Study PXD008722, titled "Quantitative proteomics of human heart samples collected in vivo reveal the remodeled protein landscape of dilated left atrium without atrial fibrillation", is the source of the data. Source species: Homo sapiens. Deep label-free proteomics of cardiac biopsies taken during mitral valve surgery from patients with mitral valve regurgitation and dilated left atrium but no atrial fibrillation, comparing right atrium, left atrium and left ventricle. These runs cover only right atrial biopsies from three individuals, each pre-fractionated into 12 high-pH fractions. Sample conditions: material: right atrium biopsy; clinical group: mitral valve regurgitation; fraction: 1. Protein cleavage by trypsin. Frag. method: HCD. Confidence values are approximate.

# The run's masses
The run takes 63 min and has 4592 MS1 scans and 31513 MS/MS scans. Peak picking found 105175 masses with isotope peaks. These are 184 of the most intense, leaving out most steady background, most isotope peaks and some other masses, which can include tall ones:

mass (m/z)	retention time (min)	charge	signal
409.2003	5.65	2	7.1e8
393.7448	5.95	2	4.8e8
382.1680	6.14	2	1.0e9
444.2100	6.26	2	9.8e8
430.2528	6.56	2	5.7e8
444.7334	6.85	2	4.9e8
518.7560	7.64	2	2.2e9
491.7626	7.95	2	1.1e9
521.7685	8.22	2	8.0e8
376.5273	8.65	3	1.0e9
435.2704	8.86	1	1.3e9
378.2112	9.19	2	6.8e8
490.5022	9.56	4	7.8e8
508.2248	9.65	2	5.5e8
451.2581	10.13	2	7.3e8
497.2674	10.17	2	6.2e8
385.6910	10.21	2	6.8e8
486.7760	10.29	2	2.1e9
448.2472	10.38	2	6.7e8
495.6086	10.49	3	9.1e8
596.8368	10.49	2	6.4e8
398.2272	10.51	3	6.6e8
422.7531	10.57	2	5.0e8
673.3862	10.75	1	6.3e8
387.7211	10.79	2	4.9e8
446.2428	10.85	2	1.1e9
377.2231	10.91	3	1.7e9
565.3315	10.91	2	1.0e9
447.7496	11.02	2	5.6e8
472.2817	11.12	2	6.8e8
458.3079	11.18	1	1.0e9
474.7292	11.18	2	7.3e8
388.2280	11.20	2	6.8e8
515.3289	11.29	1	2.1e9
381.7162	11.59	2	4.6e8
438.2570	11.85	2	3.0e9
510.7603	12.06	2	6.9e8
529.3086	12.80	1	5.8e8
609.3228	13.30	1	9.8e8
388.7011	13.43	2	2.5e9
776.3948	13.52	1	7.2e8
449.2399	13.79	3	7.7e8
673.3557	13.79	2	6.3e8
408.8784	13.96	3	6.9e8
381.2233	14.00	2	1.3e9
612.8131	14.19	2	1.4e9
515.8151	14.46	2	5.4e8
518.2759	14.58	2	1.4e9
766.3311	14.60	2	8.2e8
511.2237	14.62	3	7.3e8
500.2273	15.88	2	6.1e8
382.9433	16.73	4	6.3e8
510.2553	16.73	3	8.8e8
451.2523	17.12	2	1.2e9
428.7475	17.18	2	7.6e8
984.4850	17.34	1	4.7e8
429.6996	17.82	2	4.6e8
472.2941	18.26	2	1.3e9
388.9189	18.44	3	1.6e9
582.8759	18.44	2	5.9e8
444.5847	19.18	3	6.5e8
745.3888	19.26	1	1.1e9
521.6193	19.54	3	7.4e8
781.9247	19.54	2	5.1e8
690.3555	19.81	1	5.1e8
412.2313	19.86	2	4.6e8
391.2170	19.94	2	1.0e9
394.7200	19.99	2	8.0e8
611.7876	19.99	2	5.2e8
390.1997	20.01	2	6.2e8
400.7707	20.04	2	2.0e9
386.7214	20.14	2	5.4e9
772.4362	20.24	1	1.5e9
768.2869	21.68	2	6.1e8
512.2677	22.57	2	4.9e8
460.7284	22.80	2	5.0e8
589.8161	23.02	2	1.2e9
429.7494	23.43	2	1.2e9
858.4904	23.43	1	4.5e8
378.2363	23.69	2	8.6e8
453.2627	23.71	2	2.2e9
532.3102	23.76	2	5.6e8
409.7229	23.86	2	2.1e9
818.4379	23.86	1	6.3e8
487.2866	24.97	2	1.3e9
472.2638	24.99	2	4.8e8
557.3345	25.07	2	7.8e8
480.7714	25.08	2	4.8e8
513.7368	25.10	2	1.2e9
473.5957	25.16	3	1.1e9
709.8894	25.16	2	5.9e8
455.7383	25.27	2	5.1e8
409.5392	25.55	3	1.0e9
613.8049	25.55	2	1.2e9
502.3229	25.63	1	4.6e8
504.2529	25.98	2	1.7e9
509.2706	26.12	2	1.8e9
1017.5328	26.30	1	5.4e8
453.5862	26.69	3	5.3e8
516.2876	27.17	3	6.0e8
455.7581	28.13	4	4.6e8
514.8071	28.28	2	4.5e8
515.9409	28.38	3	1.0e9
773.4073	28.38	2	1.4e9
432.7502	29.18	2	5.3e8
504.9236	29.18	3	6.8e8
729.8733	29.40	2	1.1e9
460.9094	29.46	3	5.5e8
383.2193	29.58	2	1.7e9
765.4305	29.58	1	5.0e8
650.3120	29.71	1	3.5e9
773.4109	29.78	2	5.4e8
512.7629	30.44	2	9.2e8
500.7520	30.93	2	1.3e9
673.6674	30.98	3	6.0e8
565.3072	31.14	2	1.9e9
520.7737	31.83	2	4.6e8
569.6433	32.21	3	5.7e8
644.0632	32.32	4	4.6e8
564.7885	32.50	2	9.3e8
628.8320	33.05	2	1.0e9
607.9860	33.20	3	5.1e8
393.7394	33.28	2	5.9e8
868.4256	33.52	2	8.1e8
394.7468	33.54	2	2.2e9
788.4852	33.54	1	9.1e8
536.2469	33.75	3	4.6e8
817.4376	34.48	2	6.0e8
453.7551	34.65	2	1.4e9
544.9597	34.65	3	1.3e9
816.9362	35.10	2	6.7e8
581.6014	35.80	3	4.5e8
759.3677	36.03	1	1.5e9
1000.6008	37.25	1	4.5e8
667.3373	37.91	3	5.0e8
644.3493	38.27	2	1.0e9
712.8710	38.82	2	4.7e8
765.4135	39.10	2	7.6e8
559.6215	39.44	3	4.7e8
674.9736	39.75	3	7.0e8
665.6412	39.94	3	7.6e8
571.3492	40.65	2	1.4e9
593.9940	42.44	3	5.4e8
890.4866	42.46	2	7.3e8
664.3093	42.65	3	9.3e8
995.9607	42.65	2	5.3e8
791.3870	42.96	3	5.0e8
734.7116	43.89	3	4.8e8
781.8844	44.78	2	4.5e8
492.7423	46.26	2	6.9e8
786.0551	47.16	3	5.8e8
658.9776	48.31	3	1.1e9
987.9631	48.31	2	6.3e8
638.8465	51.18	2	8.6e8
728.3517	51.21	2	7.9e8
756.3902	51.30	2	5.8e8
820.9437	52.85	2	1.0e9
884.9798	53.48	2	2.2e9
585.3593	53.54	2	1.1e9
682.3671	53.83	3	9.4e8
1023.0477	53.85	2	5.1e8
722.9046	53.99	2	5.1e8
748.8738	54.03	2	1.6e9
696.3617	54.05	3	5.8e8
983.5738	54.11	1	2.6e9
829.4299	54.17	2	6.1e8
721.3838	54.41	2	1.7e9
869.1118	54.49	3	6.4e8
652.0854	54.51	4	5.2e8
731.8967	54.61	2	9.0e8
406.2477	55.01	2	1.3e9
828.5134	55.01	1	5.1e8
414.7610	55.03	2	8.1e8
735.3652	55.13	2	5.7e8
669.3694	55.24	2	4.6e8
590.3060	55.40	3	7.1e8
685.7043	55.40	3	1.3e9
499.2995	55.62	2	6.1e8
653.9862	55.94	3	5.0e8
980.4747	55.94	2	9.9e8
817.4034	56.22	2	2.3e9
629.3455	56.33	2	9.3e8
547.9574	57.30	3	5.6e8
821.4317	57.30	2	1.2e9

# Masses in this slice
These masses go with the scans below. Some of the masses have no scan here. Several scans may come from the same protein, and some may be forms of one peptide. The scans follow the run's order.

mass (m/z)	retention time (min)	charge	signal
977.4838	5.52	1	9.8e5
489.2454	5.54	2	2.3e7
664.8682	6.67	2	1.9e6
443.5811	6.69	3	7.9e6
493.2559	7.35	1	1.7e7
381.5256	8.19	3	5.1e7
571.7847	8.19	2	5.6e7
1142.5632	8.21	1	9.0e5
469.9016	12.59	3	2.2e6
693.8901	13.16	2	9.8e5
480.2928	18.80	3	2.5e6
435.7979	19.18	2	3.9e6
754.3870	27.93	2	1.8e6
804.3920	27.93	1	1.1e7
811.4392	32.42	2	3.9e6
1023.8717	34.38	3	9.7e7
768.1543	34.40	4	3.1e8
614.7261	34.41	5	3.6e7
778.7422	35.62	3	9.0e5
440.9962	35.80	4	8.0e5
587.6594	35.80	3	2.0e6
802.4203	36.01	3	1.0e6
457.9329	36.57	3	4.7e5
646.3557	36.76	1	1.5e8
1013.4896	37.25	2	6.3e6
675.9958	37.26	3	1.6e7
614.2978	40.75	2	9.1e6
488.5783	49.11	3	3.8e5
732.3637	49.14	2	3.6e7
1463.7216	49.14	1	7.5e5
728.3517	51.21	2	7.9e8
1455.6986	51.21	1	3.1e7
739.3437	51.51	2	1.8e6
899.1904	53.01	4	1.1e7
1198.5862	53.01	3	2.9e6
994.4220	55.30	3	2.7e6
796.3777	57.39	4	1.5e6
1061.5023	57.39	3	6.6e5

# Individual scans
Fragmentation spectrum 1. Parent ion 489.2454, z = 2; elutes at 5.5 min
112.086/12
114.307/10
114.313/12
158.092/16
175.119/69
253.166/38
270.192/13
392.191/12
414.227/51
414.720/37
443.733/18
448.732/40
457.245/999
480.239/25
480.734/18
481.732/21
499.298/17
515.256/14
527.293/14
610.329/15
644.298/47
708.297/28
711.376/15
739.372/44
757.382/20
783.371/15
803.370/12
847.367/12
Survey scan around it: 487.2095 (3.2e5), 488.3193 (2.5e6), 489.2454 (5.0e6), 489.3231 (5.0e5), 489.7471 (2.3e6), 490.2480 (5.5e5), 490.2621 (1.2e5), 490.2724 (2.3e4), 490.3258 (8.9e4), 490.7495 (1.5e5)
Peak assignments:
imm R-NH3	112.086
y1-NH3	158.092
y1	175.119
b2-NH3	253.166
b2	270.192
precursor-CH4SO++	457.245
precursor-H2O++	480.239
precursor-NH3++	480.734
a4	499.298
y4-CH4SO	515.256
b4	527.293
b5-CH4SO	610.329
y5-CH4SO	644.298
y5	708.297
b6-CH4SO	739.372
b6	803.370
y6-NH3	847.367
Match: LREQM[Oxidation]ER (90%)
Source protein: Medium-chain acyl-CoA ligase ACSF2, mitochondrial (ACSF2, Q96CM8)

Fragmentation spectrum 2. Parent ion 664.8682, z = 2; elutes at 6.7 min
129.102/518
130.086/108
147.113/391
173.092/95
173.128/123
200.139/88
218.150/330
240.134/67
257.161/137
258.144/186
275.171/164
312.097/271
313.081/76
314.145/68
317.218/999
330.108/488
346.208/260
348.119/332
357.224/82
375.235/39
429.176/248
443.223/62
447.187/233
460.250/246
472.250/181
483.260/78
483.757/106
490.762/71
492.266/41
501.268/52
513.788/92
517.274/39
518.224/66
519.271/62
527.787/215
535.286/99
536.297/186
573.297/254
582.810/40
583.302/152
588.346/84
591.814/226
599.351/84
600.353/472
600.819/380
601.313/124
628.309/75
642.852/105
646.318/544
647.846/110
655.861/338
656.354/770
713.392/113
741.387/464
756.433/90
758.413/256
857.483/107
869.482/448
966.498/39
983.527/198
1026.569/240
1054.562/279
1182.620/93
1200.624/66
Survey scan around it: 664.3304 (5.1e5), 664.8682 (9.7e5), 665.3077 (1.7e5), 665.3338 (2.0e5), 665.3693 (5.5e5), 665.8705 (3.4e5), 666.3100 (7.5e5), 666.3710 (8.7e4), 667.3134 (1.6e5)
Peak assignments:
y1-H2O	129.102
y1-NH3	130.086
y1	147.113
a2	173.128
int(AK)	200.139
y2-H2O	257.161
y2-NH3	258.144
y2	275.171
int(NAQ)	314.145
y3	346.208
b3	357.224
y4-NH3	443.223
y4	460.250
b4	472.250
b9-H2O++	483.260
b9-NH3++	483.757
b9++	492.266
b10-NH3++	519.271
b10++	527.787
b5	573.297
b11-H2O++	582.810
b11-NH3++	583.302
y5	588.346
b11++	591.814
precursor-H2O++	655.861
precursor-NH3++	656.354
a7	713.392
b7	741.387
y7	756.433
y8	857.483
b8	869.482
b9-NH3	966.498
b9	983.527
a10	1026.569
b10	1054.562
b11	1182.620
Match: SIRDTPAKNAQK (99%)
Source protein: Nucleophosmin (NPM1, P06748)

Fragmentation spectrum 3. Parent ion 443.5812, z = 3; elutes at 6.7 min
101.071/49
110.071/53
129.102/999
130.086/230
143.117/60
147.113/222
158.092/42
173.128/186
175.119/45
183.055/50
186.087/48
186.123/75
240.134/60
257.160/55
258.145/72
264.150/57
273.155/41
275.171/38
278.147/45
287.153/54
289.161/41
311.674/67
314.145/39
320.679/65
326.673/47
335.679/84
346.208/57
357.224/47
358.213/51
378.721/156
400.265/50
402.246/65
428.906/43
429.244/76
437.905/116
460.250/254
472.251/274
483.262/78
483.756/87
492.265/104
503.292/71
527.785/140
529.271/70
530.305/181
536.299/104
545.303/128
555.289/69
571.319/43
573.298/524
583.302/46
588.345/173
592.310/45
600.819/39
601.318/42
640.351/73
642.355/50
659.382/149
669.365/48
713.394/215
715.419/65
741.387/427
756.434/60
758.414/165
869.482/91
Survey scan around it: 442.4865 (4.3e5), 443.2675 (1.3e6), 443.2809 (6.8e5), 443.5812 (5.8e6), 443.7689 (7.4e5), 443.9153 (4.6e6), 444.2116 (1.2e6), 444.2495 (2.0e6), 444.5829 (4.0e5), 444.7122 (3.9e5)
The same neutral mass as scan 2, at another charge and at about the same time. Recurring here: scan 2's b9++, b10++, y1, y2, y3, y4, y5 and y7.
Peak assignments:
imm Q	101.071
y1-H2O	129.102
y1-NH3	130.086
y1	147.113
int(NA-CO)	158.092
a2	173.128
int(NA)	186.087
y2-H2O	257.160
y2-NH3	258.145
y2	275.171
b5-H2O++	278.147
b5++	287.153
int(NAQ)	314.145
b6-H2O++	326.673
b6++	335.679
y3	346.208
b3	357.224
y7++	378.721
y8++	429.244
precursor-NH3+++	437.905
y4	460.250
b4	472.251
b9-H2O++	483.262
b9-NH3++	483.756
b9++	492.265
b10++	527.785
a5	545.303
b5-H2O	555.289
y5-NH3	571.319
b5	573.298
b11-NH3++	583.302
y5	588.345
y6-NH3	642.355
y6	659.382
a7	713.394
b7	741.387
y7	756.434
b8	869.482
Match: SIRDTPAKNAQK (99%)
Source protein: Nucleophosmin (NPM1, P06748)

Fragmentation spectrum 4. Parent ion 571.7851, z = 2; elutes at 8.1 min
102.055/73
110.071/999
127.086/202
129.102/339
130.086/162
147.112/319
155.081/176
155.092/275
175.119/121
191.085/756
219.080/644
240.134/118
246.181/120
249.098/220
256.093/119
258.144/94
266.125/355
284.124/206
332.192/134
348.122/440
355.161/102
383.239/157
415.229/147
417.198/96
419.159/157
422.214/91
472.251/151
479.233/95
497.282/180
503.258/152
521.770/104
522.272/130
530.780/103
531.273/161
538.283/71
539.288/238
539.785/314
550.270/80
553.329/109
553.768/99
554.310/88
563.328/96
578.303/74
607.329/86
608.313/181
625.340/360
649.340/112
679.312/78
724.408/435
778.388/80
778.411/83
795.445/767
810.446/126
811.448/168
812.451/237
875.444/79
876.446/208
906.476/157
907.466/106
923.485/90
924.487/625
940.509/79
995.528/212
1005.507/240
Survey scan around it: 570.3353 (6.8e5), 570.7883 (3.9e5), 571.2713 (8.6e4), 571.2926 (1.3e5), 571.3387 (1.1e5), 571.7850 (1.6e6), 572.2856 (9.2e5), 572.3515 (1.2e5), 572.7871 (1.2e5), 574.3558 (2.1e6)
Peak assignments:
imm E	102.055
imm H	110.071
y1-H2O	129.102
y1-NH3	130.086
y1	147.112
b2-CH4SO	155.081
a2	191.085
b2	219.080
y2	246.181
b3-CH4SO	284.124
b3	348.122
b4-CH4SO	355.161
y3	383.239
b4	419.159
int(VQNH)	479.233
y4	497.282
precursor-CH4SO++	539.785
y5-NH3	608.313
y5	625.340
y6	724.408
y7	795.445
y8-H2O	906.476
y8-NH3	907.466
y8	924.487
y9	995.528
Match: M[Oxidation]AEAVQNHVK (99%)
Source protein: Thioredoxin reductase 2, mitochondrial (TXNRD2, Q9NNW7)

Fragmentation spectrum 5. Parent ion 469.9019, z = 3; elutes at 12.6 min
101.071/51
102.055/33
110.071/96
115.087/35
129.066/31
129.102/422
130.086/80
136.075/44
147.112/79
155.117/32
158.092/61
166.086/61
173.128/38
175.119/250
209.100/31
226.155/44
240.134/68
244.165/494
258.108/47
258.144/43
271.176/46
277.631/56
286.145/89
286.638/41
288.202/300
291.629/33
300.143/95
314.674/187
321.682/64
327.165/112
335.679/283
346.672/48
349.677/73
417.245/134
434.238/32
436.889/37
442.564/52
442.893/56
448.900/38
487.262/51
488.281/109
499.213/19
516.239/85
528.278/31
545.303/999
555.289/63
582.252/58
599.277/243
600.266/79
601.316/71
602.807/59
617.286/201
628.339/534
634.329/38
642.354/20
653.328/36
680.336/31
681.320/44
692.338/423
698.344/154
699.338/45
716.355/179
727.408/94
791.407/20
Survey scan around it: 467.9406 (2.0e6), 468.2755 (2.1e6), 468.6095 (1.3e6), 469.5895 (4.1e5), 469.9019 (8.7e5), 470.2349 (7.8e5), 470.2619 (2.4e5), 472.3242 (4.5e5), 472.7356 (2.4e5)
Peak assignments:
int(GA-CO)	101.071
imm E	102.055
int(GA)	129.066
y1-NH3	158.092
y1	175.119
b2-H2O	240.134
int(GAE)	258.108
b2	258.144
y2-NH3	271.176
y2	288.202
b6-H2O++	300.143
y6-CH4SO++	314.674
b3-H2O	327.165
y6++	346.672
b7-H2O++	349.677
y3	417.245
y4	488.281
b5-NH3	499.213
b5	516.239
y5-NH3	528.278
y5	545.303
b6-H2O	599.277
b6-NH3	600.266
b6	617.286
y6-CH4SO	628.339
y6	692.338
b7-H2O	698.344
b7	716.355
y7-CH4SO	727.408
y7	791.407
Match: KESNGTVM[Oxidation]GAELR (99%)
Source protein: Myosin light chain 4 (MYL4, P12829)

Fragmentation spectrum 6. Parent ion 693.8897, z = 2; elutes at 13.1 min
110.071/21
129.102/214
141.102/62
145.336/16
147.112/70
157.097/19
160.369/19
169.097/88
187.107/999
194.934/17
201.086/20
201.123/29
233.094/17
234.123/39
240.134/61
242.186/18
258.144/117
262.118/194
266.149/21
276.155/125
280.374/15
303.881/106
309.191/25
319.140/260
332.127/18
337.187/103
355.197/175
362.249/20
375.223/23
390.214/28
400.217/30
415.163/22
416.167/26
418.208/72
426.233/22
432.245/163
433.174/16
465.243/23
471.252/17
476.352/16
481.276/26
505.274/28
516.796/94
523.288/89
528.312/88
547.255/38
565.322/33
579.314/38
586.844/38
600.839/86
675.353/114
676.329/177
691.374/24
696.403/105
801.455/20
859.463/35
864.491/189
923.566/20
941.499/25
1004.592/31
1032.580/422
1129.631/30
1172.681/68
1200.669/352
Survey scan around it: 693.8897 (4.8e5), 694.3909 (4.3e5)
Peak assignments:
y2-H2O	169.097
y2	187.107
int(EA)	201.086
b2-H2O	240.134
b2	258.144
int(PAP)	266.149
y4-H2O	337.187
y4	355.197
b4	400.217
y5	426.233
b10++	481.276
int(PAPAPA)	505.274
b11++	516.796
y6	523.288
b5	528.312
b12++	565.322
b13++	600.839
y8	691.374
b7	696.403
y10	859.463
b9	864.491
a11	1004.592
b11	1032.580
b12	1129.631
a13	1172.681
b13	1200.669
Match: KEAAKPAPAPAPAPA (99%)
Source protein: Myosin light chain 4 (MYL4, P12829)

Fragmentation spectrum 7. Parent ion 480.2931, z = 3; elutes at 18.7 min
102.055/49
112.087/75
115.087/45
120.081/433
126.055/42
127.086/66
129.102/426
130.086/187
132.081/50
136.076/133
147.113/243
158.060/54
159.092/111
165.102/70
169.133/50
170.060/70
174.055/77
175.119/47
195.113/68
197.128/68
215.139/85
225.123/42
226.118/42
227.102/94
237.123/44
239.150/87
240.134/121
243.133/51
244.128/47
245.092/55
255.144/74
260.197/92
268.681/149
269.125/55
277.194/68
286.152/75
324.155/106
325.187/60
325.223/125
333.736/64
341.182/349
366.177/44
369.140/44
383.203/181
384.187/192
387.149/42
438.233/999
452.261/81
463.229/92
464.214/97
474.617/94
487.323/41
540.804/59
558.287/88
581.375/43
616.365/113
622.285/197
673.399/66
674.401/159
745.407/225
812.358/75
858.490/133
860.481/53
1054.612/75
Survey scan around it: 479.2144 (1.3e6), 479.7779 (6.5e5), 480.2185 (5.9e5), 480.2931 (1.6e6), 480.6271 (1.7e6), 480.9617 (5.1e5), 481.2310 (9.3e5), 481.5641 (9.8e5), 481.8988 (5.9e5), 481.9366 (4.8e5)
Peak assignments:
imm E	102.055
b2-H2O++	120.081
y1-H2O	129.102
y1-NH3	130.086
y1	147.113
b2-H2O	239.150
b2-NH3	240.134
y2	260.197
int(KPV)	325.223
int(EEQ-H2O)	369.140
int(EEQ)	387.149
precursor-NH3+++	474.617
y4	487.323
b9++	540.804
b5	581.375
y5	616.365
y6	745.407
y7	858.490
y9	1054.612
Match: KQKPVLEEQVIK (99%)
Source protein: Kinectin (KTN1, Q86UP2)

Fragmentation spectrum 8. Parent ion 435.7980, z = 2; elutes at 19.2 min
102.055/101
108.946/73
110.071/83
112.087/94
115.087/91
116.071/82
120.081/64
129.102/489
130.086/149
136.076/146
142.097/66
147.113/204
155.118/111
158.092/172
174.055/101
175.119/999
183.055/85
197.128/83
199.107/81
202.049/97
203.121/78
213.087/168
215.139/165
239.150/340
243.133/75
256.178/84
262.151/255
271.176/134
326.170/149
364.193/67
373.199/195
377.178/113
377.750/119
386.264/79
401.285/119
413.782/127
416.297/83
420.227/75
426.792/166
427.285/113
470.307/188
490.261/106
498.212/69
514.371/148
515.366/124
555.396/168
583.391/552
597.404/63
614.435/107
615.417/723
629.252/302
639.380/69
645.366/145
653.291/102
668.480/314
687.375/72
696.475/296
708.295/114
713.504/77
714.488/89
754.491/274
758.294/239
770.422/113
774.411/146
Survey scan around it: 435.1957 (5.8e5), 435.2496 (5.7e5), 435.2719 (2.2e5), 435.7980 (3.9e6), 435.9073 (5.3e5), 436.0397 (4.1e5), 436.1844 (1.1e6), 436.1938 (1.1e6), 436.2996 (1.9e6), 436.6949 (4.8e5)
Peak assignments:
imm R-NH3	112.087
y1-NH3	158.092
y1	175.119
int(TI-H2O)	197.128
int(TI)	215.139
b2-NH3	239.150
b2	256.178
y2-NH3	271.176
y6-NH3++	377.750
y6++	386.264
y3	401.285
precursor-H2O++	426.792
precursor-NH3++	427.285
b4	470.307
y4	514.371
a5	555.396
b5	583.391
y5-H2O	597.404
y5	615.417
a6	668.480
b6	696.475
y6-NH3	754.491
Match: VRTIIIR (99%)
Source protein: Methylglutaconyl-CoA hydratase, mitochondrial (AUH, Q13825)

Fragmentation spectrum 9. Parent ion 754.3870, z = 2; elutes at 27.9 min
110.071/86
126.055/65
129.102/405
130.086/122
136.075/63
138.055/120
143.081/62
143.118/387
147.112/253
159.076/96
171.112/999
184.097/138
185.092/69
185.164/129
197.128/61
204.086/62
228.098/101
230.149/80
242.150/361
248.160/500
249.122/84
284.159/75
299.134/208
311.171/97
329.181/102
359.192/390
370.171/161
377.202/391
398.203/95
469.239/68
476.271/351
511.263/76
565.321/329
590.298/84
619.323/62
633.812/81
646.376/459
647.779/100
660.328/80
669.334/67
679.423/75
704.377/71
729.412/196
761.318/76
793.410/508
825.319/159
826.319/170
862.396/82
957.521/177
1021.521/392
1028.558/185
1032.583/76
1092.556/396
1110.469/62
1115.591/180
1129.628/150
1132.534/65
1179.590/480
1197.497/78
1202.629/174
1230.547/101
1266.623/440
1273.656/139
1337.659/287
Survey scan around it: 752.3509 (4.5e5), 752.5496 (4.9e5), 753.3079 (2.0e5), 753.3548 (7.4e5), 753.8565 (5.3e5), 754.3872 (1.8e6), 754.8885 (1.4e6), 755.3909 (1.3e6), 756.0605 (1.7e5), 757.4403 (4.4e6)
Peak assignments:
y1-H2O	129.102
y1-NH3	130.086
int(AA)	143.081
a2	143.118
y1	147.112
int(AS)	159.076
b2	171.112
y2-H2O	230.149
b3	242.150
y2	248.160
b4-H2O	311.171
b4	329.181
y3-H2O	359.192
y3	377.202
b5-H2O	398.203
b6-H2O	469.239
y4	476.271
y8++	511.263
y10++	590.298
y11++	633.812
y6	646.376
y12-H2O++	660.328
y12++	669.334
y7-CH4SO	729.412
y7	793.410
b8	862.396
y8-CH4SO	957.521
y8	1021.521
y9-CH4SO	1028.558
y9	1092.556
y10-CH4SO	1115.591
y10	1179.590
y11-CH4SO	1202.629
y11	1266.623
y12-CH4SO	1273.656
y12	1337.659
Match: VAASSAK[Succinyl]M[Oxidation]GLVETK (90%)
Source protein: Methylglutaconyl-CoA hydratase, mitochondrial (AUH, Q13825)

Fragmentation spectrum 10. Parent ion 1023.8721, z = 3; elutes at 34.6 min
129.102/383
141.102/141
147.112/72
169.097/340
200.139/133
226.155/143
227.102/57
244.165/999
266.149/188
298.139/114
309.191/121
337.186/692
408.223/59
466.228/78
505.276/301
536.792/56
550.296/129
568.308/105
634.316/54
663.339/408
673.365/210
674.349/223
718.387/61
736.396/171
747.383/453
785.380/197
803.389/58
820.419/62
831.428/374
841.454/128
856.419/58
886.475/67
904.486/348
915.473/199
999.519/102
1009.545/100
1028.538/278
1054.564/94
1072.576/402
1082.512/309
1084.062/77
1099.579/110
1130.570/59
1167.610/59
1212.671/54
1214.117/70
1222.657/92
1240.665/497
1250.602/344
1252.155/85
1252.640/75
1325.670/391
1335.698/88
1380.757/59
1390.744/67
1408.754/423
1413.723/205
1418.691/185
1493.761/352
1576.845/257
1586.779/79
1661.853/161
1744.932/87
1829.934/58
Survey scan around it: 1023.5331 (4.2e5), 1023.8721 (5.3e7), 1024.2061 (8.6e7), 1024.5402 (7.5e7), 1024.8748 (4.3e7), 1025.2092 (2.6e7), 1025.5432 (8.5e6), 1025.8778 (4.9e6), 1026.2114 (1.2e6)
Peak assignments:
y1-H2O	129.102
int(PA-CO)	141.102
y1	147.112
int(PA)	169.097
int(AK)	200.139
y2-H2O	226.155
int(PE)	227.102
y2	244.165
int(PAP)	266.149
int(APE)	298.139
int(PAPA)	337.186
b9-H2O++	408.223
int(PAPEA)	466.228
int(PAPAPA)	505.276
b12++	536.792
y10++	550.296
b6	568.308
y12++	663.339
y6	674.349
b8-H2O	718.387
b8	736.396
y14++	747.383
y7-H2O	785.380
y7	803.389
y16++	831.428
b10-H2O	886.475
b10	904.486
y18++	915.473
y20++	999.519
y9	1028.538
b12-H2O	1054.564
b12	1072.576
y10	1099.579
y24++	1167.610
a14	1212.671
b14-H2O	1222.657
b14	1240.665
y12	1325.670
y28++	1335.698
a16	1380.757
b16-H2O	1390.744
b16	1408.754
b30++	1413.723
y14	1493.761
b18	1576.845
y16	1661.853
b20	1744.932
y18	1829.934
Match: EAAKPAPAPAPAPAPAPAPAPEAPKEPAFDPK (90%)
Source protein: Myosin light chain 4 (MYL4, P12829)

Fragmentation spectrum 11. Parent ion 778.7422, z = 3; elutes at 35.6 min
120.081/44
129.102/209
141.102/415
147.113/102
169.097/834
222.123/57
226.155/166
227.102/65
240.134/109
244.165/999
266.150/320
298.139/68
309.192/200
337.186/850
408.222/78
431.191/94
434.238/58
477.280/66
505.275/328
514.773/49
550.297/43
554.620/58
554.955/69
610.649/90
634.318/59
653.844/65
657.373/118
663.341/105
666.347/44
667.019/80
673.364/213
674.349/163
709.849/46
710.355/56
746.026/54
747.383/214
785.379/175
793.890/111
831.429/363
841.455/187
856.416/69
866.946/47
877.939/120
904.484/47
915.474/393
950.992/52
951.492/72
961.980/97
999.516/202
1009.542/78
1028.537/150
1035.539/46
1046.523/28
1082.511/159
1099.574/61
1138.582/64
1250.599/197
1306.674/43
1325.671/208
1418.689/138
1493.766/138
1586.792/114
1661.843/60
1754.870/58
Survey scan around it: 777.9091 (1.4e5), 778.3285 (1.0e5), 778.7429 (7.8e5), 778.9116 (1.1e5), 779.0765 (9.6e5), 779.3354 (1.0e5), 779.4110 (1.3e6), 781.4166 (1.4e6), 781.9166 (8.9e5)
Against scan 10, this peptide measures about 735.39 Da lighter. The peaks in common include scan 10's y12, y12++, y14, y14++, y16, y16++, y18++ and y20++. Moved by the same mass: that scan's b10 to 169.097 (b2 here), b12 to 337.186 (b4 here), b14 to 505.275 (b6 here), b16 to 673.364 (b8 here), b18 to 841.455 (b10 here).
Peak assignments:
imm F	120.081
y1-H2O	129.102
a2	141.102
y1	147.113
b2	169.097
y2-H2O	226.155
int(PE)	227.102
int(APA)	240.134
y2	244.165
b3	266.150
int(APE)	298.139
a4	309.192
b4	337.186
int(PAFD)	431.191
b5	434.238
a6	477.280
b6	505.275
y9++	514.773
y10++	550.297
y12++	663.341
b8	673.364
y6	674.349
y14++	747.383
y7-H2O	785.379
y16++	831.429
b10	841.455
y17++	866.946
y18++	915.474
y19++	950.992
y19++ isotope	951.492
y20++	999.516
b12	1009.542
y9	1028.537
y10	1099.574
b15	1306.674
y12	1325.671
y14	1493.766
y16	1661.843
Match: PAPAPAPAPAPAPEAPKEPAFDPK (99%)
Source protein: Myosin light chain 4 (MYL4, P12829)

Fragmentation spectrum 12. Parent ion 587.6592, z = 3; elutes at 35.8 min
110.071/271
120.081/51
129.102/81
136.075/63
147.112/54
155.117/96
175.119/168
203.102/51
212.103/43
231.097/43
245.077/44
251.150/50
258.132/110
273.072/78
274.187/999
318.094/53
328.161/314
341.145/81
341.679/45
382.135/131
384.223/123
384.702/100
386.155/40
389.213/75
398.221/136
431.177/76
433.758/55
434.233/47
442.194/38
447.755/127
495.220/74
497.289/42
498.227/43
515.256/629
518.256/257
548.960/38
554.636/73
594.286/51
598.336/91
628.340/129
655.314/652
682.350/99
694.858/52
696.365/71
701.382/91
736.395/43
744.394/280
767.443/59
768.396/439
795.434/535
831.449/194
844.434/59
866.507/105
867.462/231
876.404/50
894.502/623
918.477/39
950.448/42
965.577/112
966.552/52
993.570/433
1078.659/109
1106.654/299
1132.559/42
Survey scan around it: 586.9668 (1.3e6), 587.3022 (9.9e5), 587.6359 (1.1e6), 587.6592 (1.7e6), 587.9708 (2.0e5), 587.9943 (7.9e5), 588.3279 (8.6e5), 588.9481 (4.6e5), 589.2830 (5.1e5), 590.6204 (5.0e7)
Peak assignments:
imm H	110.071
y1	175.119
int(ED)	245.077
int(LH)	251.150
y2	274.187
y5++	328.161
b6++	341.679
int(HED)	382.135
y6++	384.702
y3	389.213
b7++	398.221
y7++	434.233
b8++	447.755
int(LHED)	495.220
b9++	497.289
y4	518.256
y14+++	554.636
b5-NH3	594.286
y5	655.314
b6	682.350
int(PEREAL)	696.365
b13++	744.394
a7	767.443
y6	768.396
b7	795.434
y14++	831.449
a8	866.507
y7	867.462
b8	894.502
a9	965.577
b9	993.570
a10	1078.659
b10	1106.654
Match: VPEREALVVLHEDVR (99%)
Source protein: Medium-chain acyl-CoA ligase ACSF2, mitochondrial (ACSF2, Q96CM8)

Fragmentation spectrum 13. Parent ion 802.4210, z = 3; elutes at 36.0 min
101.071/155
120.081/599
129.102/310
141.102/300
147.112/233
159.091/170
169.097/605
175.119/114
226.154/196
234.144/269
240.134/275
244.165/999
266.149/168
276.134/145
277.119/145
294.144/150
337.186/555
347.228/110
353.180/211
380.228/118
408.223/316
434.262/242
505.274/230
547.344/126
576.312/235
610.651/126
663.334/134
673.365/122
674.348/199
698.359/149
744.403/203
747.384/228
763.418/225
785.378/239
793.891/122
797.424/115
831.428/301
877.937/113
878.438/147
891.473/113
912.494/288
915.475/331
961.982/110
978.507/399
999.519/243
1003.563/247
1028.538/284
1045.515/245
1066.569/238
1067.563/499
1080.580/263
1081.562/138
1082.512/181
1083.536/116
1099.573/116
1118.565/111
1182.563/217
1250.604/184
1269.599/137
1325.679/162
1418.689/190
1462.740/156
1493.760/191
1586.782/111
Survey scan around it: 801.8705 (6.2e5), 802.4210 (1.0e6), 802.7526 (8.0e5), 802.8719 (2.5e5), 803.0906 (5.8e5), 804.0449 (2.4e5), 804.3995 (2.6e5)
Relative to scan 11, the neutral mass is about 71.04 Da heavier. The peaks in common include that scan's y10, y12, y12++, y14, y14++, y16++, y18++ and y20++. Moved by the same mass: scan 11's b2 to 240.134 (b3 here), b3 to 337.186 (b4 here), b4 to 408.223 (b5 here), b5 to 505.274 (b6 here), b6 to 576.312 (b7 here).
Peak assignments:
imm F	120.081
y1-H2O	129.102
a2	141.102
y1	147.112
b2	169.097
y2-H2O	226.154
b3	240.134
y2	244.165
int(PAP)	266.149
b4	337.186
a5	380.228
b5	408.223
b6	505.274
b7	576.312
y12++	663.334
b8	673.365
y6	674.348
b9	744.403
y14++	747.384
y7-H2O	785.378
y16++	831.428
b11	912.494
y18++	915.475
y20++	999.519
y9	1028.538
b13	1080.580
y10	1099.573
y12	1325.679
y14	1493.760
Match: APAPAPAPAPAPAPEAPKEPAFDPK (90%); PAAPAPAPAPAPAPEAPKEPAFDPK (10%)
Source protein: Myosin light chain 4 (MYL4, P12829)

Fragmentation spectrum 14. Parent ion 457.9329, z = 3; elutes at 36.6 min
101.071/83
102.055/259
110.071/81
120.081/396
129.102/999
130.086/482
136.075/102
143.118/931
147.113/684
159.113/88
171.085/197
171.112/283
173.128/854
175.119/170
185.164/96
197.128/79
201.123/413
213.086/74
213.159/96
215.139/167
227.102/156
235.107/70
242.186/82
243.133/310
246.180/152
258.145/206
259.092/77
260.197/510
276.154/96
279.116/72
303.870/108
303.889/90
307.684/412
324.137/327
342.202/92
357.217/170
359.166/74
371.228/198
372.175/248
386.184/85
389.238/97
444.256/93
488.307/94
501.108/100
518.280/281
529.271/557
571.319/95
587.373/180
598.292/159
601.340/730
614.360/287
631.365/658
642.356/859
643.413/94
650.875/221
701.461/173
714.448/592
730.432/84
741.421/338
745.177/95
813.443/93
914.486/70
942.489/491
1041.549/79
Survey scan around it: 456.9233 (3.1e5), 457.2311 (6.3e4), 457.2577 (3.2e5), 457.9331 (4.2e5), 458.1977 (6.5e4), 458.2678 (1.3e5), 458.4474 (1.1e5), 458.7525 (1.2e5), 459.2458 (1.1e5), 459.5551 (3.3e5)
Peak assignments:
imm E	102.055
y1-H2O	129.102
y1-NH3	130.086
a2	143.118
y1	147.113
b2	171.112
int(IV-CO)	185.164
int(IV)	213.159
int(LE-CO)	215.139
y2-H2O	242.186
int(LE)	243.133
b3	258.145
int(EE)	259.092
y2	260.197
int(VLE)	342.202
int(SRD)	359.166
y3-H2O	371.228
int(LEE)	372.175
y3	389.238
y4	518.280
b5	529.271
y10++	601.340
a6	614.360
y5	631.365
b6	642.356
y11++	650.875
y6	730.432
b7	741.421
Match: AVSRDIVLEEIK (99%)
Source protein: Molybdenum cofactor biosynthesis protein 1 (MOCS1, Q9NZB8)

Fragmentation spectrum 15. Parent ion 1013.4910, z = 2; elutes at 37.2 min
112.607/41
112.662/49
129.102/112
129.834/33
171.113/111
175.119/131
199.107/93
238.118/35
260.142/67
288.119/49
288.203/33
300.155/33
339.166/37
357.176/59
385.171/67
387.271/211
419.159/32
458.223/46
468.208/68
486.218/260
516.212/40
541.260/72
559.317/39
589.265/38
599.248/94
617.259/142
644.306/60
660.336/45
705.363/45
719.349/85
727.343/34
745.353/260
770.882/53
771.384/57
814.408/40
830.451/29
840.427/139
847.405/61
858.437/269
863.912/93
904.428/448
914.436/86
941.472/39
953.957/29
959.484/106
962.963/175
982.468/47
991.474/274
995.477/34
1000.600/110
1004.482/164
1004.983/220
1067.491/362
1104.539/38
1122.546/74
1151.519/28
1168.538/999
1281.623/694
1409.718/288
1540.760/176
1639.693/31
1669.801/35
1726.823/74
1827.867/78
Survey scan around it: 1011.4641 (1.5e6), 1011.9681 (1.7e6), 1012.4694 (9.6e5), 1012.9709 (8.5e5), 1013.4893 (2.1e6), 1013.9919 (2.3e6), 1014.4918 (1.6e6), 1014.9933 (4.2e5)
Peak assignments:
a2	171.113
y1	175.119
b2	199.107
int(MK)	260.142
int(TGE)	288.119
y2	288.203
b3	300.155
b4-H2O	339.166
b4	357.176
int(PTGE)	385.171
y3	387.271
int(TGEM)	419.159
a5	458.223
b5-H2O	468.208
b5	486.218
int(PTGEM)	516.212
y5	559.317
a6	589.265
b6-H2O	599.248
b6	617.259
int(PTGEMK)	644.306
y12++	705.363
y6	719.349
b7-H2O	727.343
b7	745.353
y13++	770.882
y13++ isotope	771.384
b8-H2O	840.427
y7	847.405
b8	858.437
y15++	863.912
y8	904.428
y16++	914.436
b9-H2O	941.472
y17-H2O++	953.957
b9	959.484
y17++	962.963
precursor-H2O++	1004.482
precursor-NH3++	1004.983
y9	1067.491
b10-H2O	1104.539
b10	1122.546
y10-NH3	1151.519
y10	1168.538
y11	1281.623
y12	1409.718
y13	1540.760
b15	1639.693
y14	1669.801
y15	1726.823
y16	1827.867
Match: TPTGEMKITYGQC[Carbamidomethyl]GDVLR (99%)
Source protein: Myosin light chain 4 (MYL4, P12829)

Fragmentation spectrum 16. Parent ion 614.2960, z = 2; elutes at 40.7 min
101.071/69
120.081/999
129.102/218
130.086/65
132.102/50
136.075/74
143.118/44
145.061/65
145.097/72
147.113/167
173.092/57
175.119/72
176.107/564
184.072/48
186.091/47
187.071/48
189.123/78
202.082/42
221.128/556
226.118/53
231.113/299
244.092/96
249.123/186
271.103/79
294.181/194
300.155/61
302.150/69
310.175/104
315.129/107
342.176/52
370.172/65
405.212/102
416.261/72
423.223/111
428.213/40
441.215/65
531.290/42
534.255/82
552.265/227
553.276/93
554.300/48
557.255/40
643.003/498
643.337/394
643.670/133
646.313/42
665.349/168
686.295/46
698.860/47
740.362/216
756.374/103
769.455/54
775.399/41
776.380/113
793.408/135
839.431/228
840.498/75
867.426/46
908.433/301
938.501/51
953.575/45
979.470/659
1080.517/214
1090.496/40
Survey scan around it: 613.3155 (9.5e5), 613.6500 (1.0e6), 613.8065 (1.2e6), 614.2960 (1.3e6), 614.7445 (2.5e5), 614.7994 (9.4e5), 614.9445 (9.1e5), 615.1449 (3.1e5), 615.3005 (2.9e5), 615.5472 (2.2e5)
Peak assignments:
imm Q	101.071
imm F	120.081
y1-H2O	129.102
y1-NH3	130.086
int(TA-CO)	145.097
y1	147.113
int(TA)	173.092
int(AD)	187.071
a2	221.128
b2-H2O	231.113
int(DQ)	244.092
b2	249.123
y2	294.181
b3-H2O	302.150
int(ADQ)	315.129
y3-H2O	405.212
y3	423.223
int(ADQI)	428.213
y4-H2O	534.255
y4	552.265
y5	665.349
y6-H2O	775.399
y6-NH3	776.380
y6	793.408
y7	908.433
y8	979.470
y9	1080.517
Match: FTADQIEEFK (99%)
Source protein: Myosin light chain 4 (MYL4, P12829)

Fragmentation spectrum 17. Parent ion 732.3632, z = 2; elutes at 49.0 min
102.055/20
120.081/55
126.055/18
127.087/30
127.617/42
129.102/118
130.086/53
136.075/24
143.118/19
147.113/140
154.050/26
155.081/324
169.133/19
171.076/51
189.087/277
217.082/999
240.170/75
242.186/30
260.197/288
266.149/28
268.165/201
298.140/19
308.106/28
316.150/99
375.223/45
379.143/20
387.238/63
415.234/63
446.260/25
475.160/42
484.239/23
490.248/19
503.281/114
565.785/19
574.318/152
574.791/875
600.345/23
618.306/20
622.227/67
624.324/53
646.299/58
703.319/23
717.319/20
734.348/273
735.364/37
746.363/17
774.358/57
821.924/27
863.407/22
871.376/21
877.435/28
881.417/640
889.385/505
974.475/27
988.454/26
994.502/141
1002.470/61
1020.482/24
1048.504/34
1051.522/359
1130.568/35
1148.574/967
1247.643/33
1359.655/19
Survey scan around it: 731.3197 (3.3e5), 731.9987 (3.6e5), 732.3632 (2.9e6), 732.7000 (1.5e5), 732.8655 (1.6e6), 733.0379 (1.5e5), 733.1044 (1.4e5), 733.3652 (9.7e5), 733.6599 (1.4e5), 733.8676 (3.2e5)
Peak assignments:
imm E	102.055
imm F	120.081
int(PG-CO)	127.087
y1-H2O	129.102
y1-NH3	130.086
y1	147.113
int(PG)	155.081
a2	189.087
b2	217.082
y2-H2O	242.186
y2	260.197
int(PGI)	268.165
b3-H2O	298.140
int(FC[Carbamidomethyl])	308.106
b3	316.150
y3	375.223
int(FC[Carbamidomethyl]A)	379.143
int(PGIF)	415.234
y4	446.260
y5	503.281
y11-H2O++	565.785
y6	574.318
y11++	574.791
y12++	624.324
int(PGIFC[Carbamidomethyl]A)	646.299
y7-NH3	717.319
y7	734.348
y8-H2O	863.407
y8	881.417
y9	994.502
y10	1051.522
y11-H2O	1130.568
y11	1148.574
y12	1247.643
y13-NH3	1359.655
Match: SEVPGIFC[Carbamidomethyl]AGADLK (99%)
Source protein: Methylglutaconyl-CoA hydratase, mitochondrial (AUH, Q13825)

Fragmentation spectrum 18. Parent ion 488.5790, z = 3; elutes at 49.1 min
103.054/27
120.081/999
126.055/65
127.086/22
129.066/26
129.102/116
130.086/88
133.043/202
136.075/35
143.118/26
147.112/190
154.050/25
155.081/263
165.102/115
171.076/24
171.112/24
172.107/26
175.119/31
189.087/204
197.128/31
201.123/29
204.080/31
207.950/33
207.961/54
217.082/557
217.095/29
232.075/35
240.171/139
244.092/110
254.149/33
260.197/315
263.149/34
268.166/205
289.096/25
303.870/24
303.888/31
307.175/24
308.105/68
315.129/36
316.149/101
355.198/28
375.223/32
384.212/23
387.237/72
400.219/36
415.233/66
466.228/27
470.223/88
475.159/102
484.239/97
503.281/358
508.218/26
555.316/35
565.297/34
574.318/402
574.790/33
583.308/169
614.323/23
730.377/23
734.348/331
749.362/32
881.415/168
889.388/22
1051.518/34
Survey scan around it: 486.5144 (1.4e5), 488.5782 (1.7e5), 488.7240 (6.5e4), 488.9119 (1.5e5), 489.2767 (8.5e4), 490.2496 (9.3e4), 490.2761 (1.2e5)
The same neutral mass as scan 17, in a different charge state and at about the same time. Shared peaks include scan 17's y2, y3, y5, y6, y7, y8, y10 and y11++.
Peak assignments:
imm F	120.081
int(PG-CO)	127.086
int(AG)	129.066
y1-H2O	129.102
y1-NH3	130.086
imm C(cam)	133.043
int(GI-CO)	143.118
y1	147.112
int(PG)	155.081
int(GI)	171.112
a2	189.087
int(VP)	197.128
int(C[Carbamidomethyl]A-CO)	204.080
b2	217.082
int(C[Carbamidomethyl]A)	232.075
int(GAD)	244.092
int(VPG)	254.149
y2	260.197
int(PGI)	268.166
int(C[Carbamidomethyl]AG)	289.096
int(FC[Carbamidomethyl])	308.105
int(AGAD)	315.129
b3	316.149
y3	375.223
int(PGIF)	415.233
b5	470.223
y5	503.281
a6	555.316
b6-H2O	565.297
y6	574.318
y11++	574.790
b6	583.308
b7	730.377
y7	734.348
y8	881.415
y10	1051.518
Match: SEVPGIFC[Carbamidomethyl]AGADLK (99%)
Source protein: Methylglutaconyl-CoA hydratase, mitochondrial (AUH, Q13825)

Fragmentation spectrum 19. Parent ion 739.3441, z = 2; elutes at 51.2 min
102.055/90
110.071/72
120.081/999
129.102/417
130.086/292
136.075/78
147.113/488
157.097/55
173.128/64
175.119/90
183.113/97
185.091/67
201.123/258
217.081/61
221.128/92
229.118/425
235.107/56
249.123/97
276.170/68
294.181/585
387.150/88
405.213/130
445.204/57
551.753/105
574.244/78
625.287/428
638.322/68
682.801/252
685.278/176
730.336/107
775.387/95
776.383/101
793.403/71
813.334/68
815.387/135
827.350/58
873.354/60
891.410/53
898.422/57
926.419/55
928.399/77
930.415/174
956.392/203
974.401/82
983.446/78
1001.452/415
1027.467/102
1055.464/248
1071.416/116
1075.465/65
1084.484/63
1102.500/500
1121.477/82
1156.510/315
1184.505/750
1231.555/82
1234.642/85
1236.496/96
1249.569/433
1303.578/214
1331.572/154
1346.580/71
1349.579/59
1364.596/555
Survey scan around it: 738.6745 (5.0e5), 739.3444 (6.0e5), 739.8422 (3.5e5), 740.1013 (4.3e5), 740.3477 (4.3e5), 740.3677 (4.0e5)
Relative to scan 16, this peptide measures about 250.10 Da heavier. The peaks in common include scan 16's y1, y2 and y6.
Peak assignments:
imm E	102.055
imm F	120.081
y1-H2O	129.102
y1-NH3	130.086
y1	147.113
a2	201.123
int(FT-CO)	221.128
b2	229.118
int(FT)	249.123
y2-H2O	276.170
y2	294.181
y3-H2O	405.213
y9++	551.753
y10++	625.287
y11++	682.801
b6	685.278
precursor-H2O++	730.336
y6-NH3	776.383
y6	793.403
b7	813.334
a8	898.422
b8	926.419
y7	930.415
y8-H2O	983.446
y8	1001.452
a9	1027.467
b9	1055.464
y9-H2O	1084.484
y9	1102.500
a10	1156.510
b10	1184.505
y10-H2O	1231.555
y10	1249.569
a11	1303.578
b11	1331.572
y11-H2O	1346.580
y11	1364.596
Match: IDFTADQIEEFK plus a sodium ion in place of a proton (+21.982 Da), site not determined (90%)
Source protein: Myosin light chain 4 (MYL4, P12829)

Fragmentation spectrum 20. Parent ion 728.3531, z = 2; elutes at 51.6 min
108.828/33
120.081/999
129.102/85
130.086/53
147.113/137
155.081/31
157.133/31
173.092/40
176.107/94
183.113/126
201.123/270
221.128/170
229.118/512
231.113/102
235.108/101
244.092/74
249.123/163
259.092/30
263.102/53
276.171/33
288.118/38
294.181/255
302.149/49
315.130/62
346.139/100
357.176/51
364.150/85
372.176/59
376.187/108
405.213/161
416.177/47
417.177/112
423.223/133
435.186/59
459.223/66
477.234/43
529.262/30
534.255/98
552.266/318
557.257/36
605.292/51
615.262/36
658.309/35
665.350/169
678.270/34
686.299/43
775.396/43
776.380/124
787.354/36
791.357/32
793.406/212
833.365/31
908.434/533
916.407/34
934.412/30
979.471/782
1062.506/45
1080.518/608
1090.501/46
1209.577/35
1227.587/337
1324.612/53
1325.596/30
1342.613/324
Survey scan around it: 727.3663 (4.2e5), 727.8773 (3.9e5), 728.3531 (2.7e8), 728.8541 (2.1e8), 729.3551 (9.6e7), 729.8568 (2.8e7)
Compared with scan 19, this peptide measures about 21.98 Da lighter. Shared peaks include that scan's b2, y1, y2 and y6. Shifted by that mass: that scan's b7 to 791.357, y7 to 908.434, y8 to 979.471, y9 to 1080.518, y10 to 1227.587.
Peak assignments:
imm F	120.081
y1-H2O	129.102
y1-NH3	130.086
y1	147.113
int(TA-H2O)	155.081
int(TA)	173.092
a2	201.123
int(FT-CO)	221.128
b2	229.118
int(FT-H2O)	231.113
int(DF-CO)	235.108
int(DQ)	244.092
int(FT)	249.123
int(EE)	259.092
int(DF)	263.102
y2-H2O	276.171
int(TAD)	288.118
y2	294.181
int(ADQ)	315.130
int(DFT-H2O)	346.139
int(DQI)	357.176
int(DFT)	364.150
int(IEE)	372.176
b3	376.187
y3-H2O	405.213
int(TADQ)	416.177
y3	423.223
int(DFTA)	435.186
b4-H2O	459.223
b4	477.234
y4-H2O	534.255
y4	552.266
y10-H2O++	605.292
y5	665.350
y6-H2O	775.396
y6-NH3	776.380
b7	791.357
y6	793.406
y7	908.434
y8	979.471
y9-H2O	1062.506
y9	1080.518
y10-H2O	1209.577
y10	1227.587
y11-H2O	1324.612
y11-NH3	1325.596
y11	1342.613
Match: IDFTADQIEEFK (99%)
Source protein: Myosin light chain 4 (MYL4, P12829)

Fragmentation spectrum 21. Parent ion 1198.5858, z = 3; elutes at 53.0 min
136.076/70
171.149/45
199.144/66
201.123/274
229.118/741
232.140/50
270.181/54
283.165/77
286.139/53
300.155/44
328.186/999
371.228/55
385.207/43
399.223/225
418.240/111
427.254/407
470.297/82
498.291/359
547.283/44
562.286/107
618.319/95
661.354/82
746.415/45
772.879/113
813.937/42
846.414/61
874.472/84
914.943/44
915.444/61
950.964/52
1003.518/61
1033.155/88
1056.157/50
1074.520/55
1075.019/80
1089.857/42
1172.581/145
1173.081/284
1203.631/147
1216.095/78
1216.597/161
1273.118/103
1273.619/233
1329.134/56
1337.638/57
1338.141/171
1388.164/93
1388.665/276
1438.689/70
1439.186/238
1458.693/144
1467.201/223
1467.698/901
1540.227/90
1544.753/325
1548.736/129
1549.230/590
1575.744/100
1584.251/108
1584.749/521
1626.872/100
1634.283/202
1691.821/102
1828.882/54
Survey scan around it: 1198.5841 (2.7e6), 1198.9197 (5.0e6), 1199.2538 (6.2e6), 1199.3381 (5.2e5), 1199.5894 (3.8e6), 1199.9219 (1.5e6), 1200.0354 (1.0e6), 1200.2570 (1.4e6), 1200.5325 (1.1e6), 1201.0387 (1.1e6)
Peak assignments:
imm Y	136.076
int(VV-CO)	171.149
int(VV)	199.144
a2	201.123
b2	229.118
y2	232.140
int(VVA)	270.181
b3	328.186
int(SPVT)	385.207
y4	418.240
b4	427.254
a5	470.297
b5	498.291
y5	547.283
y6	618.319
b6	661.354
y7	746.415
y14++	772.879
y15++	846.414
y8	874.472
y16++	914.943
y16++ isotope	915.444
y9	1003.518
y19++	1074.520
y19++ isotope	1075.019
y21++	1172.581
y21++ isotope	1173.081
y11	1203.631
y22++	1216.095
y22++ isotope	1216.597
y23++	1273.118
y23++ isotope	1273.619
y24-NH3++	1329.134
y24++	1337.638
y24++ isotope	1338.141
y25++	1388.164
y25++ isotope	1388.665
y26++	1438.689
y27-NH3++	1458.693
y27++	1467.201
y28-NH3++	1540.227
y14	1544.753
y28++	1548.736
y29-NH3++	1575.744
y29++	1584.251
y15	1691.821
y16	1828.882
Match: DLVVAYGTTENSPVTFAHFPEDTVEQKAESVGR (99%)
Source protein: Medium-chain acyl-CoA ligase ACSF2, mitochondrial (ACSF2, Q96CM8)

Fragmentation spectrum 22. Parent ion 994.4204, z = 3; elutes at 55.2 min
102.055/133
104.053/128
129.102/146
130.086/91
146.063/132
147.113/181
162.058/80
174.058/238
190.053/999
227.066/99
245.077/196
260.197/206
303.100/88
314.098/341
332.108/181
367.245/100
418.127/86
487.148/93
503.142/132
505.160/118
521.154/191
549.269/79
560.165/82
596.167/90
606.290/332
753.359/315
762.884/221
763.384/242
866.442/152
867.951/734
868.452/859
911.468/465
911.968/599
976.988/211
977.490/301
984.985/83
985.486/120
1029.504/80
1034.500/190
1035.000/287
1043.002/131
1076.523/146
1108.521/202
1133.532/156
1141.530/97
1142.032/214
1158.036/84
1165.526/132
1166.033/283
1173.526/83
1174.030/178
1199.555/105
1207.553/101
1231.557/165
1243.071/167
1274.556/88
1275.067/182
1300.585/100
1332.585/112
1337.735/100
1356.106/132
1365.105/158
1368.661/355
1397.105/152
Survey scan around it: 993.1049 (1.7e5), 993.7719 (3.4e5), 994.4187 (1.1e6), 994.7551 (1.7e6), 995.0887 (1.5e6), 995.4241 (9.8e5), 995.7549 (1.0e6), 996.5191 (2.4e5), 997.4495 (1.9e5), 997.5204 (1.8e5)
Peak assignments:
imm E	102.055
imm M	104.053
y1-H2O	129.102
y1-NH3	130.086
a1	146.063
y1	147.113
b1	174.058
y2	260.197
b2	303.100
int(EDS-H2O)	314.098
int(EDS)	332.108
int(PLR)	367.245
b3	418.127
b4-H2O	487.148
b4	505.160
y4	549.269
y5	606.290
y6	753.359
y12++	762.884
y12++ isotope	763.384
y7	866.442
y14++	867.951
y14++ isotope	868.452
y15++	911.468
y15++ isotope	911.968
y16++	976.988
y16++ isotope	977.490
y8	1029.504
y17++	1034.500
y17++ isotope	1035.000
y19-CH4SO++	1133.532
y19++	1165.526
y19++ isotope	1166.033
y11	1368.661
Match: [Acetyl]-MEDSM[Oxidation]DM[Oxidation]DMSPLRPQNYLFGC[Carbamidomethyl]ELK (80%); [Acetyl]-MEDSMDM[Oxidation]DM[Oxidation]SPLRPQNYLFGC[Carbamidomethyl]ELK (10%); [Acetyl]-MEDSM[Oxidation]DMDM[Oxidation]SPLRPQNYLFGC[Carbamidomethyl]ELK (5%)
Source protein: Nucleophosmin (NPM1, P06748)

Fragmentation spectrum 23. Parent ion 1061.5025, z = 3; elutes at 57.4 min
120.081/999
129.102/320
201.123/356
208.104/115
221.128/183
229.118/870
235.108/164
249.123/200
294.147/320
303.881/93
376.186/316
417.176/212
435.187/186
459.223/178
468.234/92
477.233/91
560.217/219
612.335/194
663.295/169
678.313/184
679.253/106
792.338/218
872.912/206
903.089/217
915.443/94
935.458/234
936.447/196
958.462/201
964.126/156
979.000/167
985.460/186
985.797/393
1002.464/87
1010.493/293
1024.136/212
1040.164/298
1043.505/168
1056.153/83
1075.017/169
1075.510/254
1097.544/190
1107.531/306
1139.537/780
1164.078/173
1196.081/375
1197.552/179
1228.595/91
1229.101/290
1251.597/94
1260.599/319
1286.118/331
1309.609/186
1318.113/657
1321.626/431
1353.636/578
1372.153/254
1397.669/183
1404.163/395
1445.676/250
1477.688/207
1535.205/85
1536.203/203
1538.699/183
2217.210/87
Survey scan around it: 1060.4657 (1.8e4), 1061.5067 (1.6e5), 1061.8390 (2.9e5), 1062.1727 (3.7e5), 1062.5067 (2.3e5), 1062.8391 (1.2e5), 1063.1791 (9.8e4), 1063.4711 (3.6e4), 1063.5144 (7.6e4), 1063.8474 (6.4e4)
Against scan 20, the neutral mass is about 1726.79 Da heavier. Shared peaks include scan 20's b2, b3 and b4.
Peak assignments:
imm F	120.081
y1-H2O	129.102
a2	201.123
int(FT-CO)	221.128
b2	229.118
int(FS)	235.108
int(FT)	249.123
y2	294.147
b3	376.186
int(DFTA)	435.187
b4-H2O	459.223
y8++	468.234
b4	477.233
b6	663.295
y6	678.313
b7	792.338
y15++	872.912
y8	935.458
y25+++	985.460
y25+++ isotope	985.797
y17++	1010.493
precursor-CH4SO+++	1040.164
y18++	1075.017
y18++ isotope	1075.510
y19-CH4SO++	1107.531
y19++	1139.537
y20-CH4SO++	1164.078
y20++	1196.081
y10	1197.552
y21-CH4SO++	1228.595
y21-H2O++	1251.597
y21++	1260.599
y22-CH4SO++	1286.118
y22-NH3++	1309.609
y22++	1318.113
y23-CH4SO++	1321.626
y23++	1353.636
y24-CH4SO++	1372.153
y12	1397.669
y24++	1404.163
y25++	1477.688
y26++	1535.205
Match: IDFTADQ[Deamidated]IEEFKEAFSLFDRTPTGEM[Oxidation]K (99%)
Source protein: Myosin light chain 4 (MYL4, P12829)

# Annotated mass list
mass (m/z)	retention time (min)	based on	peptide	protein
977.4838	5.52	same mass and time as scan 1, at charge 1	LREQM[Oxidation]ER	ACSF2
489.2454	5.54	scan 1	LREQM[Oxidation]ER	ACSF2
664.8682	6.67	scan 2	SIRDTPAKNAQK	NPM1
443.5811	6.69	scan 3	SIRDTPAKNAQK	NPM1
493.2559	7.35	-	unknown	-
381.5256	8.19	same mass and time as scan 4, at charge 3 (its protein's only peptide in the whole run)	M[Oxidation]AEAVQNHVK	TXNRD2 (rests on one peptide)
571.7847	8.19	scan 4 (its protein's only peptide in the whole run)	M[Oxidation]AEAVQNHVK	TXNRD2 (rests on one peptide)
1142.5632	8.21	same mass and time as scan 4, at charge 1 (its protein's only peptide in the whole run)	M[Oxidation]AEAVQNHVK	TXNRD2 (rests on one peptide)
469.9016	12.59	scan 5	KESNGTVM[Oxidation]GAELR	MYL4
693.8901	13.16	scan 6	KEAAKPAPAPAPAPA	MYL4
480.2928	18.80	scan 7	KQKPVLEEQVIK	KTN1
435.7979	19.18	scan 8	VRTIIIR	AUH
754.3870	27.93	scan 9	VAASSAK[Succinyl]M[Oxidation]GLVETK	AUH
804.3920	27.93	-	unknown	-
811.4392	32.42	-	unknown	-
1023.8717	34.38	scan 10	EAAKPAPAPAPAPAPAPAPAPEAPKEPAFDPK	MYL4
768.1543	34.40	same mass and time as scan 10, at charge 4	EAAKPAPAPAPAPAPAPAPAPEAPKEPAFDPK	MYL4
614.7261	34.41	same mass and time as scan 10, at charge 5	EAAKPAPAPAPAPAPAPAPAPEAPKEPAFDPK	MYL4
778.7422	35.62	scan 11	PAPAPAPAPAPAPEAPKEPAFDPK	MYL4
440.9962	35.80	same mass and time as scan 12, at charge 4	VPEREALVVLHEDVR	ACSF2
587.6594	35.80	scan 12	VPEREALVVLHEDVR	ACSF2
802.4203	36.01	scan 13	APAPAPAPAPAPAPEAPKEPAFDPK	MYL4
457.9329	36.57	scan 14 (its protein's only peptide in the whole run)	AVSRDIVLEEIK	MOCS1 (rests on one peptide)
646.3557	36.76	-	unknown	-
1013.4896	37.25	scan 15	TPTGEMKITYGQC[Carbamidomethyl]GDVLR	MYL4
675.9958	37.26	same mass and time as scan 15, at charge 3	TPTGEMKITYGQC[Carbamidomethyl]GDVLR	MYL4
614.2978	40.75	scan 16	FTADQIEEFK	MYL4
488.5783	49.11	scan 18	SEVPGIFC[Carbamidomethyl]AGADLK	AUH
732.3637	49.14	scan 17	SEVPGIFC[Carbamidomethyl]AGADLK	AUH
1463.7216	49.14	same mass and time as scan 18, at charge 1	SEVPGIFC[Carbamidomethyl]AGADLK	AUH
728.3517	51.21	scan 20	IDFTADQIEEFK	MYL4
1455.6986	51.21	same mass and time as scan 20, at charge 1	IDFTADQIEEFK	MYL4
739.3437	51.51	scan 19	IDFTADQIEEFK + a sodium ion in place of a proton (+21.982 Da) (site open)	MYL4
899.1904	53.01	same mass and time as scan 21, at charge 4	DLVVAYGTTENSPVTFAHFPEDTVEQKAESVGR	ACSF2
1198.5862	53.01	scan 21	DLVVAYGTTENSPVTFAHFPEDTVEQKAESVGR	ACSF2
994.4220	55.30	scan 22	[Acetyl]-MEDSM[Oxidation]DM[Oxidation]DMSPLRPQNYLFGC[Carbamidomethyl]ELK (site uncertain)	NPM1
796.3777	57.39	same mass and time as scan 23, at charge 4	IDFTADQ[Deamidated]IEEFKEAFSLFDRTPTGEM[Oxidation]K	MYL4
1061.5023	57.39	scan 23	IDFTADQ[Deamidated]IEEFKEAFSLFDRTPTGEM[Oxidation]K	MYL4

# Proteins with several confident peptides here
- Scans 1, 12 and 21: 3 peptides of Medium-chain acyl-CoA ligase ACSF2, mitochondrial (ACSF2, Q96CM8). These scans cover residues 85-99, 403-435 and 605-611 of its 615 residues.
- Scans 2, 3 and 22: 2 peptides of Nucleophosmin (NPM1, P06748). These scans cover residues 1-24 and 195-206 of its 294 residues.
- Scans 5, 6, 10, 11, 13, 15, 16, 19, 20 and 23: 9 peptides of Myosin light chain 4 (MYL4, P12829). These scans cover residues 10-42, 46-83 and 144-156 of its 197 residues.
- Scans 8, 9, 17 and 18: 3 peptides of Methylglutaconyl-CoA hydratase, mitochondrial (AUH, Q13825). These scans cover residues 124-144 and 198-211 of its 339 residues.